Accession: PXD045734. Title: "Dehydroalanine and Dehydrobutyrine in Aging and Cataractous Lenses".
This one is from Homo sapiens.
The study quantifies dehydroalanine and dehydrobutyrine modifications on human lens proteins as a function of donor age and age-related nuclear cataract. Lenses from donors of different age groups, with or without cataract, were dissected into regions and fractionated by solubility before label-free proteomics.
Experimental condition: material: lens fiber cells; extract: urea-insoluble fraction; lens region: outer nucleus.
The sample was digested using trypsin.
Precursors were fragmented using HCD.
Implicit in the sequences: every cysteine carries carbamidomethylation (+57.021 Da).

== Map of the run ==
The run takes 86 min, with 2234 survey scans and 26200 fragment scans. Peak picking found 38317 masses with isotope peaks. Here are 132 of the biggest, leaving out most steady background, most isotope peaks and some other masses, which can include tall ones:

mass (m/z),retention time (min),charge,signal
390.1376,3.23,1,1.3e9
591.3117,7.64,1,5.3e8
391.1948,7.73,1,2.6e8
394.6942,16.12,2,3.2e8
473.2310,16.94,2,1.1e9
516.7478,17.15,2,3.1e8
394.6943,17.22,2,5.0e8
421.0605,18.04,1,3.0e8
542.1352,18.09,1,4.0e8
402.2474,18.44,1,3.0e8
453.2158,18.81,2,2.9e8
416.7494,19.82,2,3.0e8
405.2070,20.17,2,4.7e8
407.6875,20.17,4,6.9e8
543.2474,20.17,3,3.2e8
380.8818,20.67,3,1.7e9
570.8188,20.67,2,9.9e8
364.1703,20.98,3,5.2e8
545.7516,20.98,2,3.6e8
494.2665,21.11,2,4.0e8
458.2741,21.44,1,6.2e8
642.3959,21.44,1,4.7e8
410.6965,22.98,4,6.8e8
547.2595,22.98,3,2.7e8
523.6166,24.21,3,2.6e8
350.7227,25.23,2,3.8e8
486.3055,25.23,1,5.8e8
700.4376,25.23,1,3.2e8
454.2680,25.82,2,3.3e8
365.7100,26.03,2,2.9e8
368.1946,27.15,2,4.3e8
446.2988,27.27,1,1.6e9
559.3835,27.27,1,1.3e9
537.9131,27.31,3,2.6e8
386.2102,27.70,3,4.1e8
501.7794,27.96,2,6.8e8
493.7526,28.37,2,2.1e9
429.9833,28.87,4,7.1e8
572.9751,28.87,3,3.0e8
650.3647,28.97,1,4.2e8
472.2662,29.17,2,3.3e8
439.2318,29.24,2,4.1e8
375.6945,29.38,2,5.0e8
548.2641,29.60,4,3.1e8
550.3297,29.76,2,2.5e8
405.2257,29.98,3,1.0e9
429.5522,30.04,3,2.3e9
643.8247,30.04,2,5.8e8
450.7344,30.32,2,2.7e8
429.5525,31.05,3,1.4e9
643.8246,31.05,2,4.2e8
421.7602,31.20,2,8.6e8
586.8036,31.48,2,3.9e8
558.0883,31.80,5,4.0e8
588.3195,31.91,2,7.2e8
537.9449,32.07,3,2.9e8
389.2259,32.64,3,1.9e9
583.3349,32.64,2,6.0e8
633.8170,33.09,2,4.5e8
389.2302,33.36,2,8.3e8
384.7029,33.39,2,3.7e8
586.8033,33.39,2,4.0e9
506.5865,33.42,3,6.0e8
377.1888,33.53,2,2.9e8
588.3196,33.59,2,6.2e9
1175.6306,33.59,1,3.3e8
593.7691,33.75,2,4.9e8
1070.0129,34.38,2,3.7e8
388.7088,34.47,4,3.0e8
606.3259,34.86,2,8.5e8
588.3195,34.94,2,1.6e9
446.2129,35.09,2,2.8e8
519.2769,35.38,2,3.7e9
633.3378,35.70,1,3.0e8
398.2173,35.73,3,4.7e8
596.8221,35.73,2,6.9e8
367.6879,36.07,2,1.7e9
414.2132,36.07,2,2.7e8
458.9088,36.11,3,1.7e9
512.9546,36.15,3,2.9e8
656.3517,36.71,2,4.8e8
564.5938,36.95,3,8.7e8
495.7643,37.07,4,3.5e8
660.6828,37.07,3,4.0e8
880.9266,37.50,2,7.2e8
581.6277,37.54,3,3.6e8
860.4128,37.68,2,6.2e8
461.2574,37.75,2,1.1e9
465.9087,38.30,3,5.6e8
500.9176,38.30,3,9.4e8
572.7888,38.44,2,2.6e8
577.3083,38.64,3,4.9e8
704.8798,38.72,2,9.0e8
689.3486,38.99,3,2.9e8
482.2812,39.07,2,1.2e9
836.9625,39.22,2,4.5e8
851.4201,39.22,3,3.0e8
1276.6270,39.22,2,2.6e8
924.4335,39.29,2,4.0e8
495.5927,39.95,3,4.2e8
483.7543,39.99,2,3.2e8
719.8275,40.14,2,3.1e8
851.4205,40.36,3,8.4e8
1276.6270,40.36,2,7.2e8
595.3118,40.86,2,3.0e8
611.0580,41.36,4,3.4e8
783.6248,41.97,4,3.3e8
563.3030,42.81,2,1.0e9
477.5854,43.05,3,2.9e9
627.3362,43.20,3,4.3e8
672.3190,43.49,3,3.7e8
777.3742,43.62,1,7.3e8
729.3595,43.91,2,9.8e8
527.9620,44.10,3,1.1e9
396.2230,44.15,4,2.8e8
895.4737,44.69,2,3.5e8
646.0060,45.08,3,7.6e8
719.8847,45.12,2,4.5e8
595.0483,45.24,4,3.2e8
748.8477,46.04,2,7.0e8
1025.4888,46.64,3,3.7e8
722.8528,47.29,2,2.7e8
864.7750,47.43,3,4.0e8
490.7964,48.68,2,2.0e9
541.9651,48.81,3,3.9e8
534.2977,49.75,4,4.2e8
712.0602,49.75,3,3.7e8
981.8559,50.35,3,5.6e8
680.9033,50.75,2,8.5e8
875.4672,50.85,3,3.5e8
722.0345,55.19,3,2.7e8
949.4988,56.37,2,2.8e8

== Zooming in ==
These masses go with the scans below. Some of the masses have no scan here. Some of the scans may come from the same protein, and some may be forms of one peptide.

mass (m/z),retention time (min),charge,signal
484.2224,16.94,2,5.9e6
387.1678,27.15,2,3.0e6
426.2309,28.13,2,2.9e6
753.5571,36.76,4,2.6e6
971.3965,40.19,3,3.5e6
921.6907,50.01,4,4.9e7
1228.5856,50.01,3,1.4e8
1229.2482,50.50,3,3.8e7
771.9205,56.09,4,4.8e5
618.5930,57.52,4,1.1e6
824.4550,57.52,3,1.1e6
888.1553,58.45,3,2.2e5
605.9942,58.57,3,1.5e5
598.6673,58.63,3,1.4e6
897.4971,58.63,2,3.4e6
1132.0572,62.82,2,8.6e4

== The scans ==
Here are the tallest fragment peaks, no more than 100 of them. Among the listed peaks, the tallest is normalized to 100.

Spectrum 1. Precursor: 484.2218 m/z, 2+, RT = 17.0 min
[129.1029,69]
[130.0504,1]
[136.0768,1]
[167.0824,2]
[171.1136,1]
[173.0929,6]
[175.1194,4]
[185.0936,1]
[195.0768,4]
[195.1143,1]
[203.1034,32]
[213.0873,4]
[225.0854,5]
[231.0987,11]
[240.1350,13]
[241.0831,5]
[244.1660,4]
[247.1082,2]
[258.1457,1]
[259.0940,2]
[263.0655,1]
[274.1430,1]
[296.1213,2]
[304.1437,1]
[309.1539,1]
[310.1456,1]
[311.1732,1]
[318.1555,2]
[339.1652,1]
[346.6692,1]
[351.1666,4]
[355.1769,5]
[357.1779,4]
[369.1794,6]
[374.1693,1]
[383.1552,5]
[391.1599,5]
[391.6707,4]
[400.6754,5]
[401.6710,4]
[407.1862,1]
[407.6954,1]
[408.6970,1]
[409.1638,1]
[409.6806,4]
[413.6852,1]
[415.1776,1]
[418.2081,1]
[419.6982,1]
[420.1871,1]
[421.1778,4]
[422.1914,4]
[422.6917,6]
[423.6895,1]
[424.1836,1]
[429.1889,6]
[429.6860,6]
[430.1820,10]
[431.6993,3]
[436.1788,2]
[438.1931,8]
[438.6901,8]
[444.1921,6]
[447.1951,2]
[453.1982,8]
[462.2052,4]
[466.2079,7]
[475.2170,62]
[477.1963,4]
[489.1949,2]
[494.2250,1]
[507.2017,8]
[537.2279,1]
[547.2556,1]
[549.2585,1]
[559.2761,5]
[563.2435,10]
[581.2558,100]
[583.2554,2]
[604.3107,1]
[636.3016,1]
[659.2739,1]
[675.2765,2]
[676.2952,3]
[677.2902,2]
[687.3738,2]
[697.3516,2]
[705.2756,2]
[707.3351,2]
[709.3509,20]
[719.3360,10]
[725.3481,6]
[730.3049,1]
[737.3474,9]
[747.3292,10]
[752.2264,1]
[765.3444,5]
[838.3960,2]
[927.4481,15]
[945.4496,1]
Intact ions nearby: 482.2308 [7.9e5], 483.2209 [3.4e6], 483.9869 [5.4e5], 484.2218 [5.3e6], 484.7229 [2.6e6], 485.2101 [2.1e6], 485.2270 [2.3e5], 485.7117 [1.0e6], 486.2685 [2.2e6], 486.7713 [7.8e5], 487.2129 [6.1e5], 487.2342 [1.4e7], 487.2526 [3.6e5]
Putative peptide: EKEQMM[Oxidation]R
Confidence in the match: moderate
Could also be: EKEQM[Oxidation]MR - very low
The peaks do not settle the modification site.
Ions assigned under the best match: 175.1194 y1 | 453.1982 y3 | 581.2558 y4 | 838.3960 y6 | 419.6982 y6++ | 258.1457 b2 | 304.1437 y2-H2O | 563.2435 y4-H2O | 240.1350 b2-H2O | 369.1794 b3-H2O | 475.2170 precursor-H2O++

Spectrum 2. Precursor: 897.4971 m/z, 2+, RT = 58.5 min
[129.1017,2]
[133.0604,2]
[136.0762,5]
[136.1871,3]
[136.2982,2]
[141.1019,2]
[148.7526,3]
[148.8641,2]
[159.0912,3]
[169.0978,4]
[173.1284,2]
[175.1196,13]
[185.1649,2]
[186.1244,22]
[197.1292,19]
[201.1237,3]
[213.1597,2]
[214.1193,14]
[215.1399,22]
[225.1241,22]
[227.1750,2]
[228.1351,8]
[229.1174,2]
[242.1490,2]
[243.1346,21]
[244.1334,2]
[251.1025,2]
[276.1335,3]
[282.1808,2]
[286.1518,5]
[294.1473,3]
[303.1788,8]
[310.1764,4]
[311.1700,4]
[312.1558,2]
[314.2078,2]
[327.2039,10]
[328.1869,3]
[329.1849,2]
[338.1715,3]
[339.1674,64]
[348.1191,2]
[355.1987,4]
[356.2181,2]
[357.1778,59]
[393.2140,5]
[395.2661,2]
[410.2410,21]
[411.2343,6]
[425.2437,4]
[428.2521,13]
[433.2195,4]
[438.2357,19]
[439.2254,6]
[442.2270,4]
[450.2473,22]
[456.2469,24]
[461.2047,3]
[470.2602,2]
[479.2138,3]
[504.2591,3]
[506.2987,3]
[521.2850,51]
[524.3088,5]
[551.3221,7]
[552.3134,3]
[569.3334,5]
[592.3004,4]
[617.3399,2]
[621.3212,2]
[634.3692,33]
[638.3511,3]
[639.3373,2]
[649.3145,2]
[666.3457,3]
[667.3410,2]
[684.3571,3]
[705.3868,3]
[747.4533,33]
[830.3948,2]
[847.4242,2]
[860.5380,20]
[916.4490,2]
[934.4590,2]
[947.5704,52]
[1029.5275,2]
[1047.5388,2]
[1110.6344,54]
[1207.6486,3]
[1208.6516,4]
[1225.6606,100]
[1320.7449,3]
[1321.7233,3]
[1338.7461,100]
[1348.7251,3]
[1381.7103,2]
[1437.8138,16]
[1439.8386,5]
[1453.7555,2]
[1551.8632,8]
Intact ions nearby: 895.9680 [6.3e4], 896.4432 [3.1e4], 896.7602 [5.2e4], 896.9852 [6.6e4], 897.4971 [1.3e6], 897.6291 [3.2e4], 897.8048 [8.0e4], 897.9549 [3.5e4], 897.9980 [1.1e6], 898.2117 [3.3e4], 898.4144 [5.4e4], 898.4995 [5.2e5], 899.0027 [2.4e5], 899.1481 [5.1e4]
Putative peptide: ELNVLDYSLLIAFQR
Confidence in the match: very high
Could also be: nothing close
Ions assigned: 175.1196 y1 | 303.1788 y2 | 450.2473 y3 | 521.2850 y4 | 634.3692 y5 | 747.4533 y6 | 860.5380 y7 | 947.5704 y8 | 1110.6344 y9 | 1225.6606 y10 | 1338.7461 y11 | 1437.8138 y12 | 1551.8632 y13 | 243.1346 b2 | 357.1778 b3 | 456.2469 b4 | 569.3334 b5 | 684.3571 b6 | 847.4242 b7 | 934.4590 b8 | 1047.5388 b9 | 286.1518 y2-NH3 | 433.2195 y3-NH3 | 504.2591 y4-NH3 | 617.3399 y5-NH3 | 1207.6486 y10-H2O | 1320.7449 y11-H2O | 1321.7233 y11-NH3 | 225.1241 b2-H2O | 339.1674 b3-H2O | 438.2357 b4-H2O | 551.3221 b5-H2O | 666.3457 b6-H2O | 830.3948 b7-NH3 | 916.4490 b8-H2O | 1029.5275 b9-H2O | 215.1399 a2 | 329.1849 a3 | 428.2521 a4 | 173.1284 internal-SL-CO | 185.1649 internal-VL-CO | 186.1244 internal-NV-CO | 201.1237 internal-SL | 213.1597 internal-VL | 214.1193 internal-NV | 227.1750 internal-LL | 228.1351 internal-LN | 229.1174 internal-LD | 251.1025 internal-YS | 276.1335 internal-FQ | 314.2078 internal-SLL | 327.2039 internal-LNV | 328.1869 internal-VLD | 479.2138 internal-LDYS | 136.0762 imm(Y) | 1208.6516 y10-H2O iso1

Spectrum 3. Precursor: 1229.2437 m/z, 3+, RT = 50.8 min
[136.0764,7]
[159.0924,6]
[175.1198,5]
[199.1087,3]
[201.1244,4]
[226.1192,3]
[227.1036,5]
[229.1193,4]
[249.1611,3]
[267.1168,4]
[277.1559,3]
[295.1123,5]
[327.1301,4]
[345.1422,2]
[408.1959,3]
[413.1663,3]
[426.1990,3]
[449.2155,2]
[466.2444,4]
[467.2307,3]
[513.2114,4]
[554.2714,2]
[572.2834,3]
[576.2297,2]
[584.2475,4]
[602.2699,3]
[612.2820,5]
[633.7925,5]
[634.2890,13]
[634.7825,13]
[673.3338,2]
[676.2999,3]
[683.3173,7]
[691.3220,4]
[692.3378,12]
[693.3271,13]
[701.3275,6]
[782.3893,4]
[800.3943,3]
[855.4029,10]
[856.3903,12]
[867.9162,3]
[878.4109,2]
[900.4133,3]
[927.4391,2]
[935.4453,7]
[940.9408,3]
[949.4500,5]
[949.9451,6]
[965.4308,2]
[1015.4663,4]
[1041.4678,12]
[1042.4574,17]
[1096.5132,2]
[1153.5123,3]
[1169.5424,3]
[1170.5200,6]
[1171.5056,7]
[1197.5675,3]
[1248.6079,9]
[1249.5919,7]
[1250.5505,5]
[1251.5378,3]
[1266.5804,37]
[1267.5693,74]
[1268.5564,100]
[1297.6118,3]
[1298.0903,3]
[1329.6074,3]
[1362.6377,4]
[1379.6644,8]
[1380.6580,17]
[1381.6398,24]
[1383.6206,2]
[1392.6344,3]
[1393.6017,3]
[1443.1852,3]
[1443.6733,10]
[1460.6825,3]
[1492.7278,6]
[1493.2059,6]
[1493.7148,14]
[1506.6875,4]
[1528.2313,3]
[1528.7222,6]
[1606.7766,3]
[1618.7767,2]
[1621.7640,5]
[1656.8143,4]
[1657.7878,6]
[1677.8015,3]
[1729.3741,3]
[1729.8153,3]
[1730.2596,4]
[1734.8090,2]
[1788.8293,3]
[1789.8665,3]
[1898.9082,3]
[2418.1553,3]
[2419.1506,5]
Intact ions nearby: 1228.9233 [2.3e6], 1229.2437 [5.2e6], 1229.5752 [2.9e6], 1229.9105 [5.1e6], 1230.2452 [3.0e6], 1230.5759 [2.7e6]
Putative peptide: VEGGTWAVYERPNFAGYMYILPQ[Deamidated]GEYPEYQ[Deamidated]R
Confidence in the match: moderate
Could also be: nothing close
Ions assigned: 175.1198 y1 | 467.2307 y3 | 693.3271 y5 | 856.3903 y6 | 1042.4574 y8 | 1171.5056 y9 | 1268.5564 y10 | 634.7825 y10++ | 1381.6398 y11 | 691.3220 y11++ | 1657.7878 y13 | 1788.8293 y14 | 1297.6118 y21++ | 1443.6733 y23++ | 1493.2059 y24++ | 1528.7222 y25++ | 1621.7640 y26++ | 229.1193 b2 | 701.3275 b7 | 800.3943 b8 | 1248.6079 b11 | 673.3338 b12++ | 1606.7766 b14 | 1677.8015 b15 | 1734.8090 b16 | 867.9162 b16++ | 949.4500 b17++ | 1096.5132 b19++ | 2418.1553 b21 | 449.2155 y3-H2O | 676.2999 y5-NH3 | 513.2114 y8-NH3++ | 1250.5505 y10-H2O | 1251.5378 y10-NH3 | 426.1990 b5-H2O | 612.2820 b6-H2O | 683.3173 b7-H2O | 782.3893 b8-H2O | 940.9408 b17-NH3++ | 1249.5919 b22-NH3++ | 201.1244 a2 | 199.1087 internal-PQ[Deamidated]-CO | 227.1036 internal-PQ[Deamidated] | 249.1611 internal-YI-CO | 267.1168 internal-YM-CO | 277.1559 internal-YI | 295.1123 internal-YM | 345.1422 internal-EGGT | 408.1959 internal-MYI | 136.0764 imm(Y) | 159.0924 imm(W) | 949.9451 b17++ iso1 | 1493.7148 y24++ iso1 | 2419.1506 b21 iso1

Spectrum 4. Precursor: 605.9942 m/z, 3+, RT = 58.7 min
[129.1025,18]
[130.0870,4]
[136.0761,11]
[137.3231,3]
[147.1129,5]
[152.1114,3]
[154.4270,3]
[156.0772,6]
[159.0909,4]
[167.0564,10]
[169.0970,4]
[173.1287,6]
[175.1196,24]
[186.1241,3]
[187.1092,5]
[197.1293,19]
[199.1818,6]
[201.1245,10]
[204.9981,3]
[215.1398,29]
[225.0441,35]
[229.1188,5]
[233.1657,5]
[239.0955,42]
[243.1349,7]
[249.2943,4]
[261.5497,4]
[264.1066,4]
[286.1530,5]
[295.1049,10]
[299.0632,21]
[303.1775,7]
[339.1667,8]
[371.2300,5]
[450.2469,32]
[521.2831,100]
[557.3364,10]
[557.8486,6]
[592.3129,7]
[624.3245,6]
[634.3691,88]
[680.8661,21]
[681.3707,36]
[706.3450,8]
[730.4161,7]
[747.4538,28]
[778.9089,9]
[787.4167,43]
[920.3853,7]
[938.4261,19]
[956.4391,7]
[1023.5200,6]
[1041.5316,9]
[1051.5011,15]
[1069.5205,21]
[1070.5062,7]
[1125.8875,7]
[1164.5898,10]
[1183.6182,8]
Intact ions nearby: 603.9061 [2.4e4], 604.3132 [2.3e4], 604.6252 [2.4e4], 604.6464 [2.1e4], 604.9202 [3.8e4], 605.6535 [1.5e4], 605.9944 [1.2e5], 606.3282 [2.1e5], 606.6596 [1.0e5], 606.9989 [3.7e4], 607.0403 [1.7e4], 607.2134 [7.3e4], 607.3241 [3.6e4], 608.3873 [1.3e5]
Compared with scan 2, the neutral mass is about 21.98 Da heavier. Recurring here: scan 2's b2, y1, y2, y3, y4, y5 and y6. Shifted by that mass: that scan's b6 to 706.3450, b8 to 956.4391, b9 to 1069.5205.
Putative peptide: ELNVLDYSLLIAFQR with a sodium ion in place of a proton (+21.982 Da); the site is not settled
Confidence in the match: high
Could also be: nothing close
Ions assigned: 175.1196 y1 | 303.1775 y2 | 450.2469 y3 | 521.2831 y4 | 634.3691 y5 | 747.4538 y6 | 624.3245 y10++ | 680.8661 y11++ | 787.4167 y13++ | 243.1349 b2 | 706.3450 b6 | 956.4391 b8 | 1069.5205 b9 | 286.1530 y2-NH3 | 778.9089 y13-NH3++ | 339.1667 b3-H2O | 938.4261 b8-H2O | 1051.5011 b9-H2O | 1164.5898 b10-H2O | 215.1398 a2 | 1041.5316 a9 | 173.1287 internal-SL-CO | 201.1245 internal-SL | 136.0761 imm(Y)

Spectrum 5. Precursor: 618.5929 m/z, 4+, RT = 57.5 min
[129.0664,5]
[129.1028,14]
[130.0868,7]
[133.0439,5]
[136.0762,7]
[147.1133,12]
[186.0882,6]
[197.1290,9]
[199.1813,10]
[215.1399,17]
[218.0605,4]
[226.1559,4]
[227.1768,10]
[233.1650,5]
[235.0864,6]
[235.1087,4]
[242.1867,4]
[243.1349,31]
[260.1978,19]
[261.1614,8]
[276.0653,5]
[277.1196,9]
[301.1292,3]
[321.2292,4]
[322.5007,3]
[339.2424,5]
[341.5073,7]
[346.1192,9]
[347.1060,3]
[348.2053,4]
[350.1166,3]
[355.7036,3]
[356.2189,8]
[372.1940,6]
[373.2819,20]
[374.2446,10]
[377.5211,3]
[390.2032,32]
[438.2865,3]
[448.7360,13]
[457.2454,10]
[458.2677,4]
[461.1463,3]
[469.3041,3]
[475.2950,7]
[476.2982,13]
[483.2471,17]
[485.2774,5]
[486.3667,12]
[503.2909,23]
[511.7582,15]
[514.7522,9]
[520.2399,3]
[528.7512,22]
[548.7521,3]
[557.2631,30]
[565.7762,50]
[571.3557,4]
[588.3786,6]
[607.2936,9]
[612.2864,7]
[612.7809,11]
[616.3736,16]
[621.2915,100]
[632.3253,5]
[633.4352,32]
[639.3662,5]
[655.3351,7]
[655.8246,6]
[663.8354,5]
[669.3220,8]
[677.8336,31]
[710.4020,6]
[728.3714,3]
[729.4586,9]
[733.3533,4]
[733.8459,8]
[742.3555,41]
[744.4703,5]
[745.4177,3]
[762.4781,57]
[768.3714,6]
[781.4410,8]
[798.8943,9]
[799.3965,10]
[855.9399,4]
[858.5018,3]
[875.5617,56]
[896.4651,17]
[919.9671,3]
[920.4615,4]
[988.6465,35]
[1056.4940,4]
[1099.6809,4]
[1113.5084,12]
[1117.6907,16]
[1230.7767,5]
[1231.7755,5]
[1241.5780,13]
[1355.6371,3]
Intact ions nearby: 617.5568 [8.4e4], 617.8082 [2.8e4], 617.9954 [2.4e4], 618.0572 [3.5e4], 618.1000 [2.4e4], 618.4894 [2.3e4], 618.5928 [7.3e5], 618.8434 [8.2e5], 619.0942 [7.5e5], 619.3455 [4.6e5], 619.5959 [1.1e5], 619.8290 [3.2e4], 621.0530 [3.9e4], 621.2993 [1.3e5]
Putative peptide: KPLHYAADCGQLEILEFLLLK
Confidence in the match: very high
Could also be: nothing close
Ions assigned: 147.1133 y1 | 260.1978 y2 | 373.2819 y3 | 486.3667 y4 | 633.4352 y5 | 762.4781 y6 | 875.5617 y7 | 438.2865 y7++ | 988.6465 y8 | 1117.6907 y9 | 1230.7767 y10 | 226.1559 b2 | 339.2424 b3 | 476.2982 b4 | 639.3662 b5 | 710.4020 b6 | 355.7036 b6++ | 781.4410 b7 | 896.4651 b8 | 448.7360 b8++ | 1056.4940 b9 | 528.7512 b9++ | 1113.5084 b10 | 557.2631 b10++ | 1241.5780 b11 | 621.2915 b11++ | 677.8336 b12++ | 742.3555 b13++ | 798.8943 b14++ | 919.9671 b16++ | 129.1028 y1-H2O | 130.0868 y1-NH3 | 242.1867 y2-H2O | 744.4703 y6-H2O | 1099.6809 y9-H2O | 321.2292 b3-H2O | 520.2399 b9-NH3++ | 548.7521 b10-NH3++ | 612.2864 b11-H2O++ | 612.7809 b11-NH3++ | 669.3220 b12-NH3++ | 733.3533 b13-H2O++ | 733.8459 b13-NH3++ | 186.0882 internal-GQ | 199.1813 internal-IL-CO | 215.1399 internal-LE-CO | 218.0605 internal-CG | 227.1768 internal-IL | 233.1650 internal-FL-CO | 235.1087 internal-YA | 243.1349 internal-LE | 261.1614 internal-FL | 276.0653 internal-DC | 277.1196 internal-EF | 301.1292 internal-HY | 346.1192 internal-CGQ | 347.1060 internal-ADC | 348.2053 internal-PLH | 356.2189 internal-LEI | 372.1940 internal-LEF-H2O | 374.2446 internal-FLL | 390.2032 internal-LEF | 461.1463 internal-DCGQ | 469.3041 internal-LEIL | 503.2909 internal-ILEF | 133.0439 imm(C(cam)) | 136.0762 imm(Y) | 799.3965 b14++ iso1 | 920.4615 b16++ iso1 | 1231.7755 y10 iso1

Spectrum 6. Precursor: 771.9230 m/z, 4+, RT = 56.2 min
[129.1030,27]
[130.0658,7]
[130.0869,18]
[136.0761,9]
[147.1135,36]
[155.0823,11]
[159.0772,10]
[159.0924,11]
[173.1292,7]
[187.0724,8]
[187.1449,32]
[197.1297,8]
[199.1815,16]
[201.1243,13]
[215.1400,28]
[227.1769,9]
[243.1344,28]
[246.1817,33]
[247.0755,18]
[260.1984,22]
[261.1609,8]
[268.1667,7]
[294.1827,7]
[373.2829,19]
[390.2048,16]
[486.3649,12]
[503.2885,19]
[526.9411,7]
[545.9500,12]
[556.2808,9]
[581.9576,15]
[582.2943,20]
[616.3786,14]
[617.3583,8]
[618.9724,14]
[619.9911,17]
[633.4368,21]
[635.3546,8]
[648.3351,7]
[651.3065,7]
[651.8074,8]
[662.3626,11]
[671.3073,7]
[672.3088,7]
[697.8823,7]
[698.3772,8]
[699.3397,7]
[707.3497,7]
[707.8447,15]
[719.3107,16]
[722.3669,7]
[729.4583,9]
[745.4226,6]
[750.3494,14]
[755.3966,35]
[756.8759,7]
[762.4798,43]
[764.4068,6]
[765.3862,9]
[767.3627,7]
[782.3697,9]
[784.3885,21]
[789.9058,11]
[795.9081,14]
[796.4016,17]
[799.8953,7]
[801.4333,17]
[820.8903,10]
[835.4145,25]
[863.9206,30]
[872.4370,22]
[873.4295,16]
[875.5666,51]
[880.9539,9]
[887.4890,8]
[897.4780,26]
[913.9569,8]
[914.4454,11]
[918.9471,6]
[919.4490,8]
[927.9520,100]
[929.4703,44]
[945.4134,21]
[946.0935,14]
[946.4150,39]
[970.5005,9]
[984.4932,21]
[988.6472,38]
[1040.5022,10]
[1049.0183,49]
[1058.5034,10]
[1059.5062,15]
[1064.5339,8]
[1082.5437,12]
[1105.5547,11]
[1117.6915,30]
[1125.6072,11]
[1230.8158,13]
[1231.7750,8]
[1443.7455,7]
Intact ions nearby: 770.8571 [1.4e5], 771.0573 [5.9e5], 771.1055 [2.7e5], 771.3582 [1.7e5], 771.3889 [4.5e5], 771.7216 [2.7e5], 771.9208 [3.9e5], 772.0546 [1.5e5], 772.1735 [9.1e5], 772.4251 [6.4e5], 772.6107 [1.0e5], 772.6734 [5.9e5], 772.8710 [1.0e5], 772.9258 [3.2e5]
Against scan 5, this peptide measures about 613.32 Da heavier. Recurring here: that scan's y2, y3, y4, y5, y6, y7, y8 and y9. Moved by the same mass, divided by the ion's charge: that scan's b6++ to 662.3626 (b12++ here), b8++ to 755.3966 (b14++ here), b9++ to 835.4145 (b15++ here), b10++ to 863.9206 (b16++ here), b11++ to 927.9520 (b17++ here).
Putative peptide: TLEGGRKPLHYAADCGQLEILEFLLLK
Confidence in the match: very high
Could also be: nothing close
Ions assigned: 147.1135 y1 | 260.1984 y2 | 373.2829 y3 | 187.1449 y3++ | 486.3649 y4 | 633.4368 y5 | 762.4798 y6 | 875.5666 y7 | 988.6472 y8 | 1117.6915 y9 | 215.1400 b2 | 662.3626 b12++ | 697.8823 b13++ | 755.3966 b14++ | 835.4145 b15++ | 863.9206 b16++ | 927.9520 b17++ | 618.9724 b17+++ | 984.4932 b18++ | 1049.0183 b19++ | 1105.5547 b20++ | 129.1030 y1-H2O | 130.0869 y1-NH3 | 197.1297 b2-H2O | 918.9471 b17-H2O++ | 919.4490 b17-NH3++ | 1040.5022 b19-NH3++ | 159.0772 internal-EG-CO | 187.0724 internal-EG | 199.1815 internal-IL-CO | 227.1769 internal-IL | 243.1344 internal-LE | 261.1609 internal-FL | 390.2048 internal-LEF | 503.2885 internal-ILEF | 136.0761 imm(Y)

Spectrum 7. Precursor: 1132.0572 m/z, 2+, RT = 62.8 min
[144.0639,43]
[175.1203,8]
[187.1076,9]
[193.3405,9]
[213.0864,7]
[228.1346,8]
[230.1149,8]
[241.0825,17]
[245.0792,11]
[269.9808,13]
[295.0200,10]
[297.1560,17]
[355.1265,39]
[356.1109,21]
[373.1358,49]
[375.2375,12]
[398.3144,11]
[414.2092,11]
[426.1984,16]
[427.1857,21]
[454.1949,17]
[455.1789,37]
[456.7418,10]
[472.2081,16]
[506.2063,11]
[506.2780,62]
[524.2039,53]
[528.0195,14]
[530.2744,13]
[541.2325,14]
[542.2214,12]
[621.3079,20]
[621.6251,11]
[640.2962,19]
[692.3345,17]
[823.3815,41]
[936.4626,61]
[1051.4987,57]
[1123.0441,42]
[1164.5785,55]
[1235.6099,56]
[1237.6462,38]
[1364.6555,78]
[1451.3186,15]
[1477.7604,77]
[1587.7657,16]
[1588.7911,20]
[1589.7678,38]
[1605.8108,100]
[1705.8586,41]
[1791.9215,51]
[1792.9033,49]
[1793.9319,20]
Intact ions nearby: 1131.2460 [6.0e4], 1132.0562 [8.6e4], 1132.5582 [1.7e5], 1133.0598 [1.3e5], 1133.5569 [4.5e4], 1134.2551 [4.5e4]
Putative peptide: QEDVSVQLEALDIMADMLSR
Confidence in the match: very high
Could also be: nothing close
Ions assigned: 175.1203 y1 | 375.2375 y3 | 506.2780 y4 | 621.3079 y5 | 692.3345 y6 | 823.3815 y7 | 936.4626 y8 | 1051.4987 y9 | 1164.5785 y10 | 1235.6099 y11 | 1364.6555 y12 | 1477.7604 y13 | 1605.8108 y14 | 1791.9215 y16 | 373.1358 b3 | 472.2081 b4 | 1587.7657 y14-H2O | 1588.7911 y14-NH3 | 241.0825 b2-NH3 | 355.1265 b3-H2O | 356.1109 b3-NH3 | 454.1949 b4-H2O | 455.1789 b4-NH3 | 541.2325 b5-H2O | 542.2214 b5-NH3 | 640.2962 b6-H2O | 230.1149 a2 | 1123.0441 precursor-H2O++ | 187.1076 internal-VS | 228.1346 internal-VQ | 245.0792 internal-ED

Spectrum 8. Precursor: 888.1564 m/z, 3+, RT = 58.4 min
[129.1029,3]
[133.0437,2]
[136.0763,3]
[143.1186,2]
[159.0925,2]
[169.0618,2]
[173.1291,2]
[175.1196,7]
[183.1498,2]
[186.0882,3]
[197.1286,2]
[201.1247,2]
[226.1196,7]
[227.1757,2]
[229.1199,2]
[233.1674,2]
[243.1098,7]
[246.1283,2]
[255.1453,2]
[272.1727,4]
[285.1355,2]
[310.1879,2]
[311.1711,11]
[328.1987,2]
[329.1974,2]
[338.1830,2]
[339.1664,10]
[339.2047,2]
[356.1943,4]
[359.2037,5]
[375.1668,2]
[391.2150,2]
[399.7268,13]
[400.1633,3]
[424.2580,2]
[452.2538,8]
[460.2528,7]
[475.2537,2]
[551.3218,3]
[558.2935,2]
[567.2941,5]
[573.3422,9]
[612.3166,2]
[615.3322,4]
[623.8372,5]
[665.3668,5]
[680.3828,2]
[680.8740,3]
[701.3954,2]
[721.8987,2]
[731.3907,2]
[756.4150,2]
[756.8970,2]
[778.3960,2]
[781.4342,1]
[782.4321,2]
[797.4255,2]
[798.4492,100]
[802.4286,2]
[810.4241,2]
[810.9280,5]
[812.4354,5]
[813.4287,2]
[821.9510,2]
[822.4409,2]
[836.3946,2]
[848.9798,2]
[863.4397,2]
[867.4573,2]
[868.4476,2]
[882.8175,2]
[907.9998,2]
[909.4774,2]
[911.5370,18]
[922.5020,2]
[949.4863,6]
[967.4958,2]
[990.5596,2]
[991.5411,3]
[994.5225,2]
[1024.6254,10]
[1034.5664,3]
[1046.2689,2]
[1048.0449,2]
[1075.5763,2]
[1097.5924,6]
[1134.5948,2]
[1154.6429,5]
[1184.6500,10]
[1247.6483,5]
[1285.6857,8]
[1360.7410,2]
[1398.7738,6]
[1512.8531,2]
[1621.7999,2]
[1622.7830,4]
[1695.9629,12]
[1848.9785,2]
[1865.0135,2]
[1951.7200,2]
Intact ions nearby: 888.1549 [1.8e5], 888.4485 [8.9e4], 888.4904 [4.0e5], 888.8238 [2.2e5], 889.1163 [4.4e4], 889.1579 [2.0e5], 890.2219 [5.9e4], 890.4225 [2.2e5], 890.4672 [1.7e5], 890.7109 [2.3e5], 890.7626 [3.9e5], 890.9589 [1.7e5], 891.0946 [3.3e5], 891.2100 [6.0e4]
Putative peptide: QGGLLVN[Deamidated]FHPSILTCLLPQLTSPR
Confidence in the match: very high
Could also be: nothing close
Ions assigned: 175.1196 y1 | 272.1727 y2 | 359.2037 y3 | 460.2528 y4 | 573.3422 y5 | 701.3954 y6 | 798.4492 y7 | 399.7268 y7++ | 911.5370 y8 | 1024.6254 y9 | 1184.6500 y10 | 1285.6857 y11 | 1398.7738 y12 | 1695.9629 y15 | 990.5596 y17++ | 1048.0449 y18++ | 1097.5924 y19++ | 186.0882 b2 | 243.1098 b3 | 356.1943 b4 | 967.4958 b9 | 1865.0135 b17 | 255.1453 y2-NH3 | 781.4342 y7-NH3 | 391.2150 y7-NH3++ | 907.9998 y16-H2O++ | 169.0618 b2-NH3 | 338.1830 b4-H2O | 339.1664 b4-NH3 | 452.2538 b5-NH3 | 551.3218 b6-NH3 | 665.3668 b7-H2O | 812.4354 b8-H2O | 813.4287 b8-NH3 | 949.4863 b9-H2O | 475.2537 b9-H2O++ | 567.2941 b11-H2O++ | 1247.6483 b12-NH3 | 623.8372 b12-H2O++ | 1360.7410 b13-NH3 | 680.3828 b13-H2O++ | 680.8740 b13-NH3++ | 731.3907 b14-NH3++ | 1621.7999 b15-NH3 | 810.9280 b15-H2O++ | 867.4573 b16-H2O++ | 328.1987 a4 | 173.1291 internal-SI-CO | 201.1247 internal-SI | 226.1196 internal-PQ | 227.1757 internal-LL | 285.1355 internal-FH | 339.2047 internal-LPQ | 400.1633 internal-N[Deamidated]FH | 133.0437 imm(C(cam))

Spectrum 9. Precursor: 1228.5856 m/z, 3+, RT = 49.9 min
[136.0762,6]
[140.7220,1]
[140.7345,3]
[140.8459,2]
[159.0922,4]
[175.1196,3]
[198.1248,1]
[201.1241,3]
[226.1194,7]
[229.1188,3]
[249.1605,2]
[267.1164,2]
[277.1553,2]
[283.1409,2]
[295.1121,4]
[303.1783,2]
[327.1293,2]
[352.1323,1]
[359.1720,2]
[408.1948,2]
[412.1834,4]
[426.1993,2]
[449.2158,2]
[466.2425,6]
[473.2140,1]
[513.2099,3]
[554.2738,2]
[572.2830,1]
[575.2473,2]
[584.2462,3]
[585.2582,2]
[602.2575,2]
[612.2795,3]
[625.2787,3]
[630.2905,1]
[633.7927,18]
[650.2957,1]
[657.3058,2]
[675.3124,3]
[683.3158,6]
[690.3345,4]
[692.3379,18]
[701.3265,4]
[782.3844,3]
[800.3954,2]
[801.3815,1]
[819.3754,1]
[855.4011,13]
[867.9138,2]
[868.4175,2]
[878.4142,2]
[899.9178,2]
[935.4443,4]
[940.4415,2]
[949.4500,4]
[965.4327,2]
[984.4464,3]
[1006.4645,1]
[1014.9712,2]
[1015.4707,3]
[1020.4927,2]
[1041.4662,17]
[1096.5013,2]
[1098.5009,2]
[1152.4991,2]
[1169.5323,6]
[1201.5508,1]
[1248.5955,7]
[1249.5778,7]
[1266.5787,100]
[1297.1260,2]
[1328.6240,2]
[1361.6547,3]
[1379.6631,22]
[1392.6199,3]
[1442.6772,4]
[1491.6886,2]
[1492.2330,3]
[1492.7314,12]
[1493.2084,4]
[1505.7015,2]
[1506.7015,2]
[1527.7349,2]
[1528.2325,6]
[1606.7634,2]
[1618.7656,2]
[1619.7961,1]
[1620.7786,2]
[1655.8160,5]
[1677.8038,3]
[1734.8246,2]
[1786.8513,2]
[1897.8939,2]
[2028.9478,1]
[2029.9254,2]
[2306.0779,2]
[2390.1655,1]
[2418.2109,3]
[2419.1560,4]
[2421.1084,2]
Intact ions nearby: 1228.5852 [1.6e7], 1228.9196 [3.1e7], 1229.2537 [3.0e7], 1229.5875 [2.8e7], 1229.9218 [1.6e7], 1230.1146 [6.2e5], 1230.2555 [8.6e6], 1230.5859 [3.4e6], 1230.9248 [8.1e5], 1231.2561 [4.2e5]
Putative peptide: VEGGTWAVYERPNFAGYMYILPQGEYPEYQR
Confidence in the match: very high
Could also be: nothing close
Ions assigned: 175.1196 y1 | 303.1783 y2 | 466.2425 y3 | 692.3379 y5 | 855.4011 y6 | 984.4464 y7 | 1041.4662 y8 | 1169.5323 y9 | 1266.5787 y10 | 633.7927 y10++ | 1379.6631 y11 | 690.3345 y11++ | 1655.8160 y13 | 1786.8513 y14 | 1442.6772 y23++ | 1527.7349 y25++ | 1620.7786 y26++ | 229.1188 b2 | 630.2905 b6 | 701.3265 b7 | 800.3954 b8 | 1248.5955 b11 | 1606.7634 b14 | 1677.8038 b15 | 1734.8246 b16 | 867.9138 b16++ | 1897.8939 b17 | 949.4500 b17++ | 2028.9478 b18 | 1014.9712 b18++ | 1096.5013 b19++ | 449.2158 y3-NH3 | 675.3124 y5-NH3 | 1152.4991 y9-NH3 | 625.2787 y10-NH3++ | 1361.6547 y11-H2O | 426.1993 b5-H2O | 612.2795 b6-H2O | 683.3158 b7-H2O | 782.3844 b8-H2O | 1328.6240 b12-NH3 | 940.4415 b17-H2O++ | 1006.4645 b18-NH3++ | 201.1241 a2 | 198.1248 internal-PQ-CO | 226.1194 internal-PQ | 249.1605 internal-YI-CO | 267.1164 internal-YM-CO | 277.1553 internal-YI | 283.1409 internal-PQG | 295.1121 internal-YM | 352.1323 internal-GYM | 359.1720 internal-TWA | 408.1948 internal-MYI | 412.1834 internal-PQGE | 575.2473 internal-PQGEY | 650.2957 internal-PNFAGY | 136.0762 imm(Y) | 159.0922 imm(W) | 868.4175 b16++ iso1 | 1015.4707 b18++ iso1 | 1528.2325 y25++ iso1

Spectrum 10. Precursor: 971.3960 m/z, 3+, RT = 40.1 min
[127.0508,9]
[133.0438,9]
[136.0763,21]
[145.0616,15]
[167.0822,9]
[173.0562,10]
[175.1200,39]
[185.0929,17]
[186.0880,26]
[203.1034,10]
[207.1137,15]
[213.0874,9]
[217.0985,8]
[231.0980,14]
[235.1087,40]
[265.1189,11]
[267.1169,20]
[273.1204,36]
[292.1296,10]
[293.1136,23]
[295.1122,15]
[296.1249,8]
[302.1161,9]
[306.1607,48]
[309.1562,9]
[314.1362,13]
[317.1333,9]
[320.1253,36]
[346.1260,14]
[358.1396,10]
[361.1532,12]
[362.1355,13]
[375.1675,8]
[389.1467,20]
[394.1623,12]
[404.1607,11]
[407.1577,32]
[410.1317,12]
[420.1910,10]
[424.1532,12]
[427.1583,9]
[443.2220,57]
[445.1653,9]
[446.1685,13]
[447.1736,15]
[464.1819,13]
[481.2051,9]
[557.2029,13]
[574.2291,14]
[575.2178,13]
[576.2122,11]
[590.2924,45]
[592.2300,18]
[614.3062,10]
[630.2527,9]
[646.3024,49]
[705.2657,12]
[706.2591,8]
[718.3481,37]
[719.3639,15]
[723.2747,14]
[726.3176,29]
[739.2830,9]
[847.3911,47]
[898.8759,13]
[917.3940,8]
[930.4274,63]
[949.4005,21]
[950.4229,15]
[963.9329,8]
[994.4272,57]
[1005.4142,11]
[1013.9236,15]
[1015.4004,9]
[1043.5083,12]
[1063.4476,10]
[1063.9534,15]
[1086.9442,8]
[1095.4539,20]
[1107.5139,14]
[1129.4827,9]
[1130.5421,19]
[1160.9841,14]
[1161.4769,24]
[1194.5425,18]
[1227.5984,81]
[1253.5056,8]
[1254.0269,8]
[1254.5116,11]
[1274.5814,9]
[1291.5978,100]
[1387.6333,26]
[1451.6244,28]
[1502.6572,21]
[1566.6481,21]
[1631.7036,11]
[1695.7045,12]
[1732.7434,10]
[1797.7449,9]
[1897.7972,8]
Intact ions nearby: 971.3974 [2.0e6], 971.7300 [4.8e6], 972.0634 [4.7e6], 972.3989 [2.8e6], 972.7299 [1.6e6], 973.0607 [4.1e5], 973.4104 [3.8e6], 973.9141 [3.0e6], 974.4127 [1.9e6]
Putative peptide: GDFSGQMYETTEDCPSIM[Oxidation]EQFHMR
Confidence in the match: very high
Could also be: nothing close
Ions assigned: 175.1200 y1 | 306.1607 y2 | 443.2220 y3 | 590.2924 y4 | 718.3481 y5 | 847.3911 y6 | 994.4272 y7 | 1107.5139 y8 | 1194.5425 y9 | 1291.5978 y10 | 646.3024 y10++ | 1451.6244 y11 | 726.3176 y11++ | 1566.6481 y12 | 1695.7045 y13 | 898.8759 y14++ | 1897.7972 y15 | 949.4005 y15++ | 1013.9236 y16++ | 1095.4539 y17++ | 1160.9841 y18++ | 1253.5056 y20++ | 173.0562 b2 | 320.1253 b3 | 407.1577 b4 | 464.1819 b5 | 723.2747 b7 | 930.4274 y7-CH4SO | 1043.5083 y8-CH4SO | 1130.5421 y9-CH4SO | 1227.5984 y10-CH4SO | 1274.5814 y10-NH3 | 614.3062 y10-CH4SO++ | 1387.6333 y11-CH4SO | 1502.6572 y12-CH4SO | 1631.7036 y13-CH4SO | 1732.7434 y14-CH4SO | 1005.4142 y16-NH3++ | 1086.9442 y17-NH3++ | 302.1161 b3-H2O | 389.1467 b4-H2O | 446.1685 b5-H2O | 574.2291 b6-H2O | 575.2178 b6-NH3 | 705.2657 b7-H2O | 706.2591 b7-NH3 | 145.0616 a2 | 292.1296 a3 | 167.0822 internal-PS-H2O | 185.0929 internal-PS | 186.0880 internal-GQ | 203.1034 internal-TT | 207.1137 internal-FS-CO | 213.0874 internal-ET-H2O | 217.0985 internal-FS-H2O | 231.0980 internal-ET | 235.1087 internal-FS | 265.1189 internal-YE-CO | 267.1169 internal-MY-CO | 273.1204 internal-SGQ | 293.1136 internal-YE | 295.1122 internal-MY | 346.1260 internal-TED | 394.1623 internal-YET | 404.1607 internal-SGQM | 420.1910 internal-FSGQ | 424.1532 internal-MYE | 447.1736 internal-TTED | 133.0438 imm(C(cam)) | 136.0763 imm(Y) | 1161.4769 y18++ iso1

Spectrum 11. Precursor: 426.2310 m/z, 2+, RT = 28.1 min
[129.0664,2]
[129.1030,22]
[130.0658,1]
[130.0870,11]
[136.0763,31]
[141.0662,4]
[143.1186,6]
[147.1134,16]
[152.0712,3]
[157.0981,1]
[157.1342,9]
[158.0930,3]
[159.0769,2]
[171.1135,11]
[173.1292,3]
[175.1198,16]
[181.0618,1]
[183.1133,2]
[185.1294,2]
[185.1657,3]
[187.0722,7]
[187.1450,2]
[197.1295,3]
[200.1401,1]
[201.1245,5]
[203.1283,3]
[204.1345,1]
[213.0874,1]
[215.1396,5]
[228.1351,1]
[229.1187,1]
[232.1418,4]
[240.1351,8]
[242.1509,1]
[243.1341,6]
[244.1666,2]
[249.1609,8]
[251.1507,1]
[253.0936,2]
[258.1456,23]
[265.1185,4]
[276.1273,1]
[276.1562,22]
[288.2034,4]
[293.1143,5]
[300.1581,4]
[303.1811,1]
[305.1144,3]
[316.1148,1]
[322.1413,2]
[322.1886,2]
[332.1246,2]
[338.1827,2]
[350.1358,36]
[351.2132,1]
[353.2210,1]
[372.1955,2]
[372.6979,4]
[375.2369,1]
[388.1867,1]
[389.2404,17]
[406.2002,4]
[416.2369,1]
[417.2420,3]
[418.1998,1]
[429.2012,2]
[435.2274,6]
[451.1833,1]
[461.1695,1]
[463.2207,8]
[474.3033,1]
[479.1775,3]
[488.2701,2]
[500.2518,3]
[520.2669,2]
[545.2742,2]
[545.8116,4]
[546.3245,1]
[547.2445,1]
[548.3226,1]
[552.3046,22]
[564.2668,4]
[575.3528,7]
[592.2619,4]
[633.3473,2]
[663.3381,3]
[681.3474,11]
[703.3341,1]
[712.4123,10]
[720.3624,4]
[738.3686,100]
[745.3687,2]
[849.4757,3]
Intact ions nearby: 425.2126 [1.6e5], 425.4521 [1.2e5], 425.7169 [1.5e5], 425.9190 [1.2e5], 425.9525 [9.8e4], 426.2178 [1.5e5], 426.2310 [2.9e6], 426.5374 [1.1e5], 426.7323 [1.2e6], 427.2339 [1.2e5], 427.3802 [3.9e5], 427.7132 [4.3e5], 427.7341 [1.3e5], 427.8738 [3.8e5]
Putative peptide: IGEYLEK
Confidence in the match: very high
Could also be: nothing close
Ions assigned: 147.1134 y1 | 276.1562 y2 | 389.2404 y3 | 552.3046 y4 | 681.3474 y5 | 738.3686 y6 | 171.1135 b2 | 300.1581 b3 | 463.2207 b4 | 129.1030 y1-H2O | 130.0870 y1-NH3 | 258.1456 y2-H2O | 663.3381 y5-H2O | 720.3624 y6-H2O | 143.1186 a2 | 435.2274 a4 | 159.0769 internal-GE-CO | 187.0722 internal-GE | 215.1396 internal-LE-CO | 243.1341 internal-LE | 265.1185 internal-EY-CO | 293.1143 internal-EY | 332.1246 internal-GEY-H2O | 350.1358 internal-GEY | 388.1867 internal-EYL-H2O | 406.2002 internal-EYL | 136.0763 imm(Y)

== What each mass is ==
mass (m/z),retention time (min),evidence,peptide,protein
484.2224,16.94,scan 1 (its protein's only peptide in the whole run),EKEQMM[Oxidation]R (site uncertain),EZR (rests on one peptide)
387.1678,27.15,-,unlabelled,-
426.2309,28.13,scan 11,IGEYLEK,CAND1
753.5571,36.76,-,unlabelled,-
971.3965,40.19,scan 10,GDFSGQMYETTEDCPSIM[Oxidation]EQFHMR,CRYGS
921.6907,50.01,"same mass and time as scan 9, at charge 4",VEGGTWAVYERPNFAGYMYILPQGEYPEYQR,CRYGS
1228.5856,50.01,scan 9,VEGGTWAVYERPNFAGYMYILPQGEYPEYQR,CRYGS
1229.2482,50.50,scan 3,VEGGTWAVYERPNFAGYMYILPQ[Deamidated]GEYPEYQ[Deamidated]R (uncertain),"CRYGS, if the peptide is right"
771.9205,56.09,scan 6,TLEGGRKPLHYAADCGQLEILEFLLLK,MTPN
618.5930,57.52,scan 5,KPLHYAADCGQLEILEFLLLK,MTPN
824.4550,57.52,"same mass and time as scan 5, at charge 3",KPLHYAADCGQLEILEFLLLK,MTPN
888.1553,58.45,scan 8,QGGLLVN[Deamidated]FHPSILTCLLPQLTSPR,CAND1
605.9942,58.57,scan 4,"ELNVLDYSLLIAFQR, carrying a sodium ion in place of a proton (+21.982 Da) at an undetermined site",PIP5KL1
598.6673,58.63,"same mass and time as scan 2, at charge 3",ELNVLDYSLLIAFQR,PIP5KL1
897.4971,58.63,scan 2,ELNVLDYSLLIAFQR,PIP5KL1
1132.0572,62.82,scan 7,QEDVSVQLEALDIMADMLSR,CAND1

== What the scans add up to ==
- Scans 5 and 6: 2 peptides of Myotrophin (MTPN, P58546). These scans cover residues 31-57 of its 118 residues.
- Scans 7, 8 and 11: 3 peptides of Cullin-associated NEDD8-dissociated protein 1 (CAND1, Q86VP6). These scans cover residues 145-188 and 249-255 of its 1230 residues.
- Scans 9 and 10: 2 peptides of Gamma-crystallin S (CRYGS, P22914). These scans cover residues 42-72 and 102-125 of its 178 residues. Scan 3 may belong here too.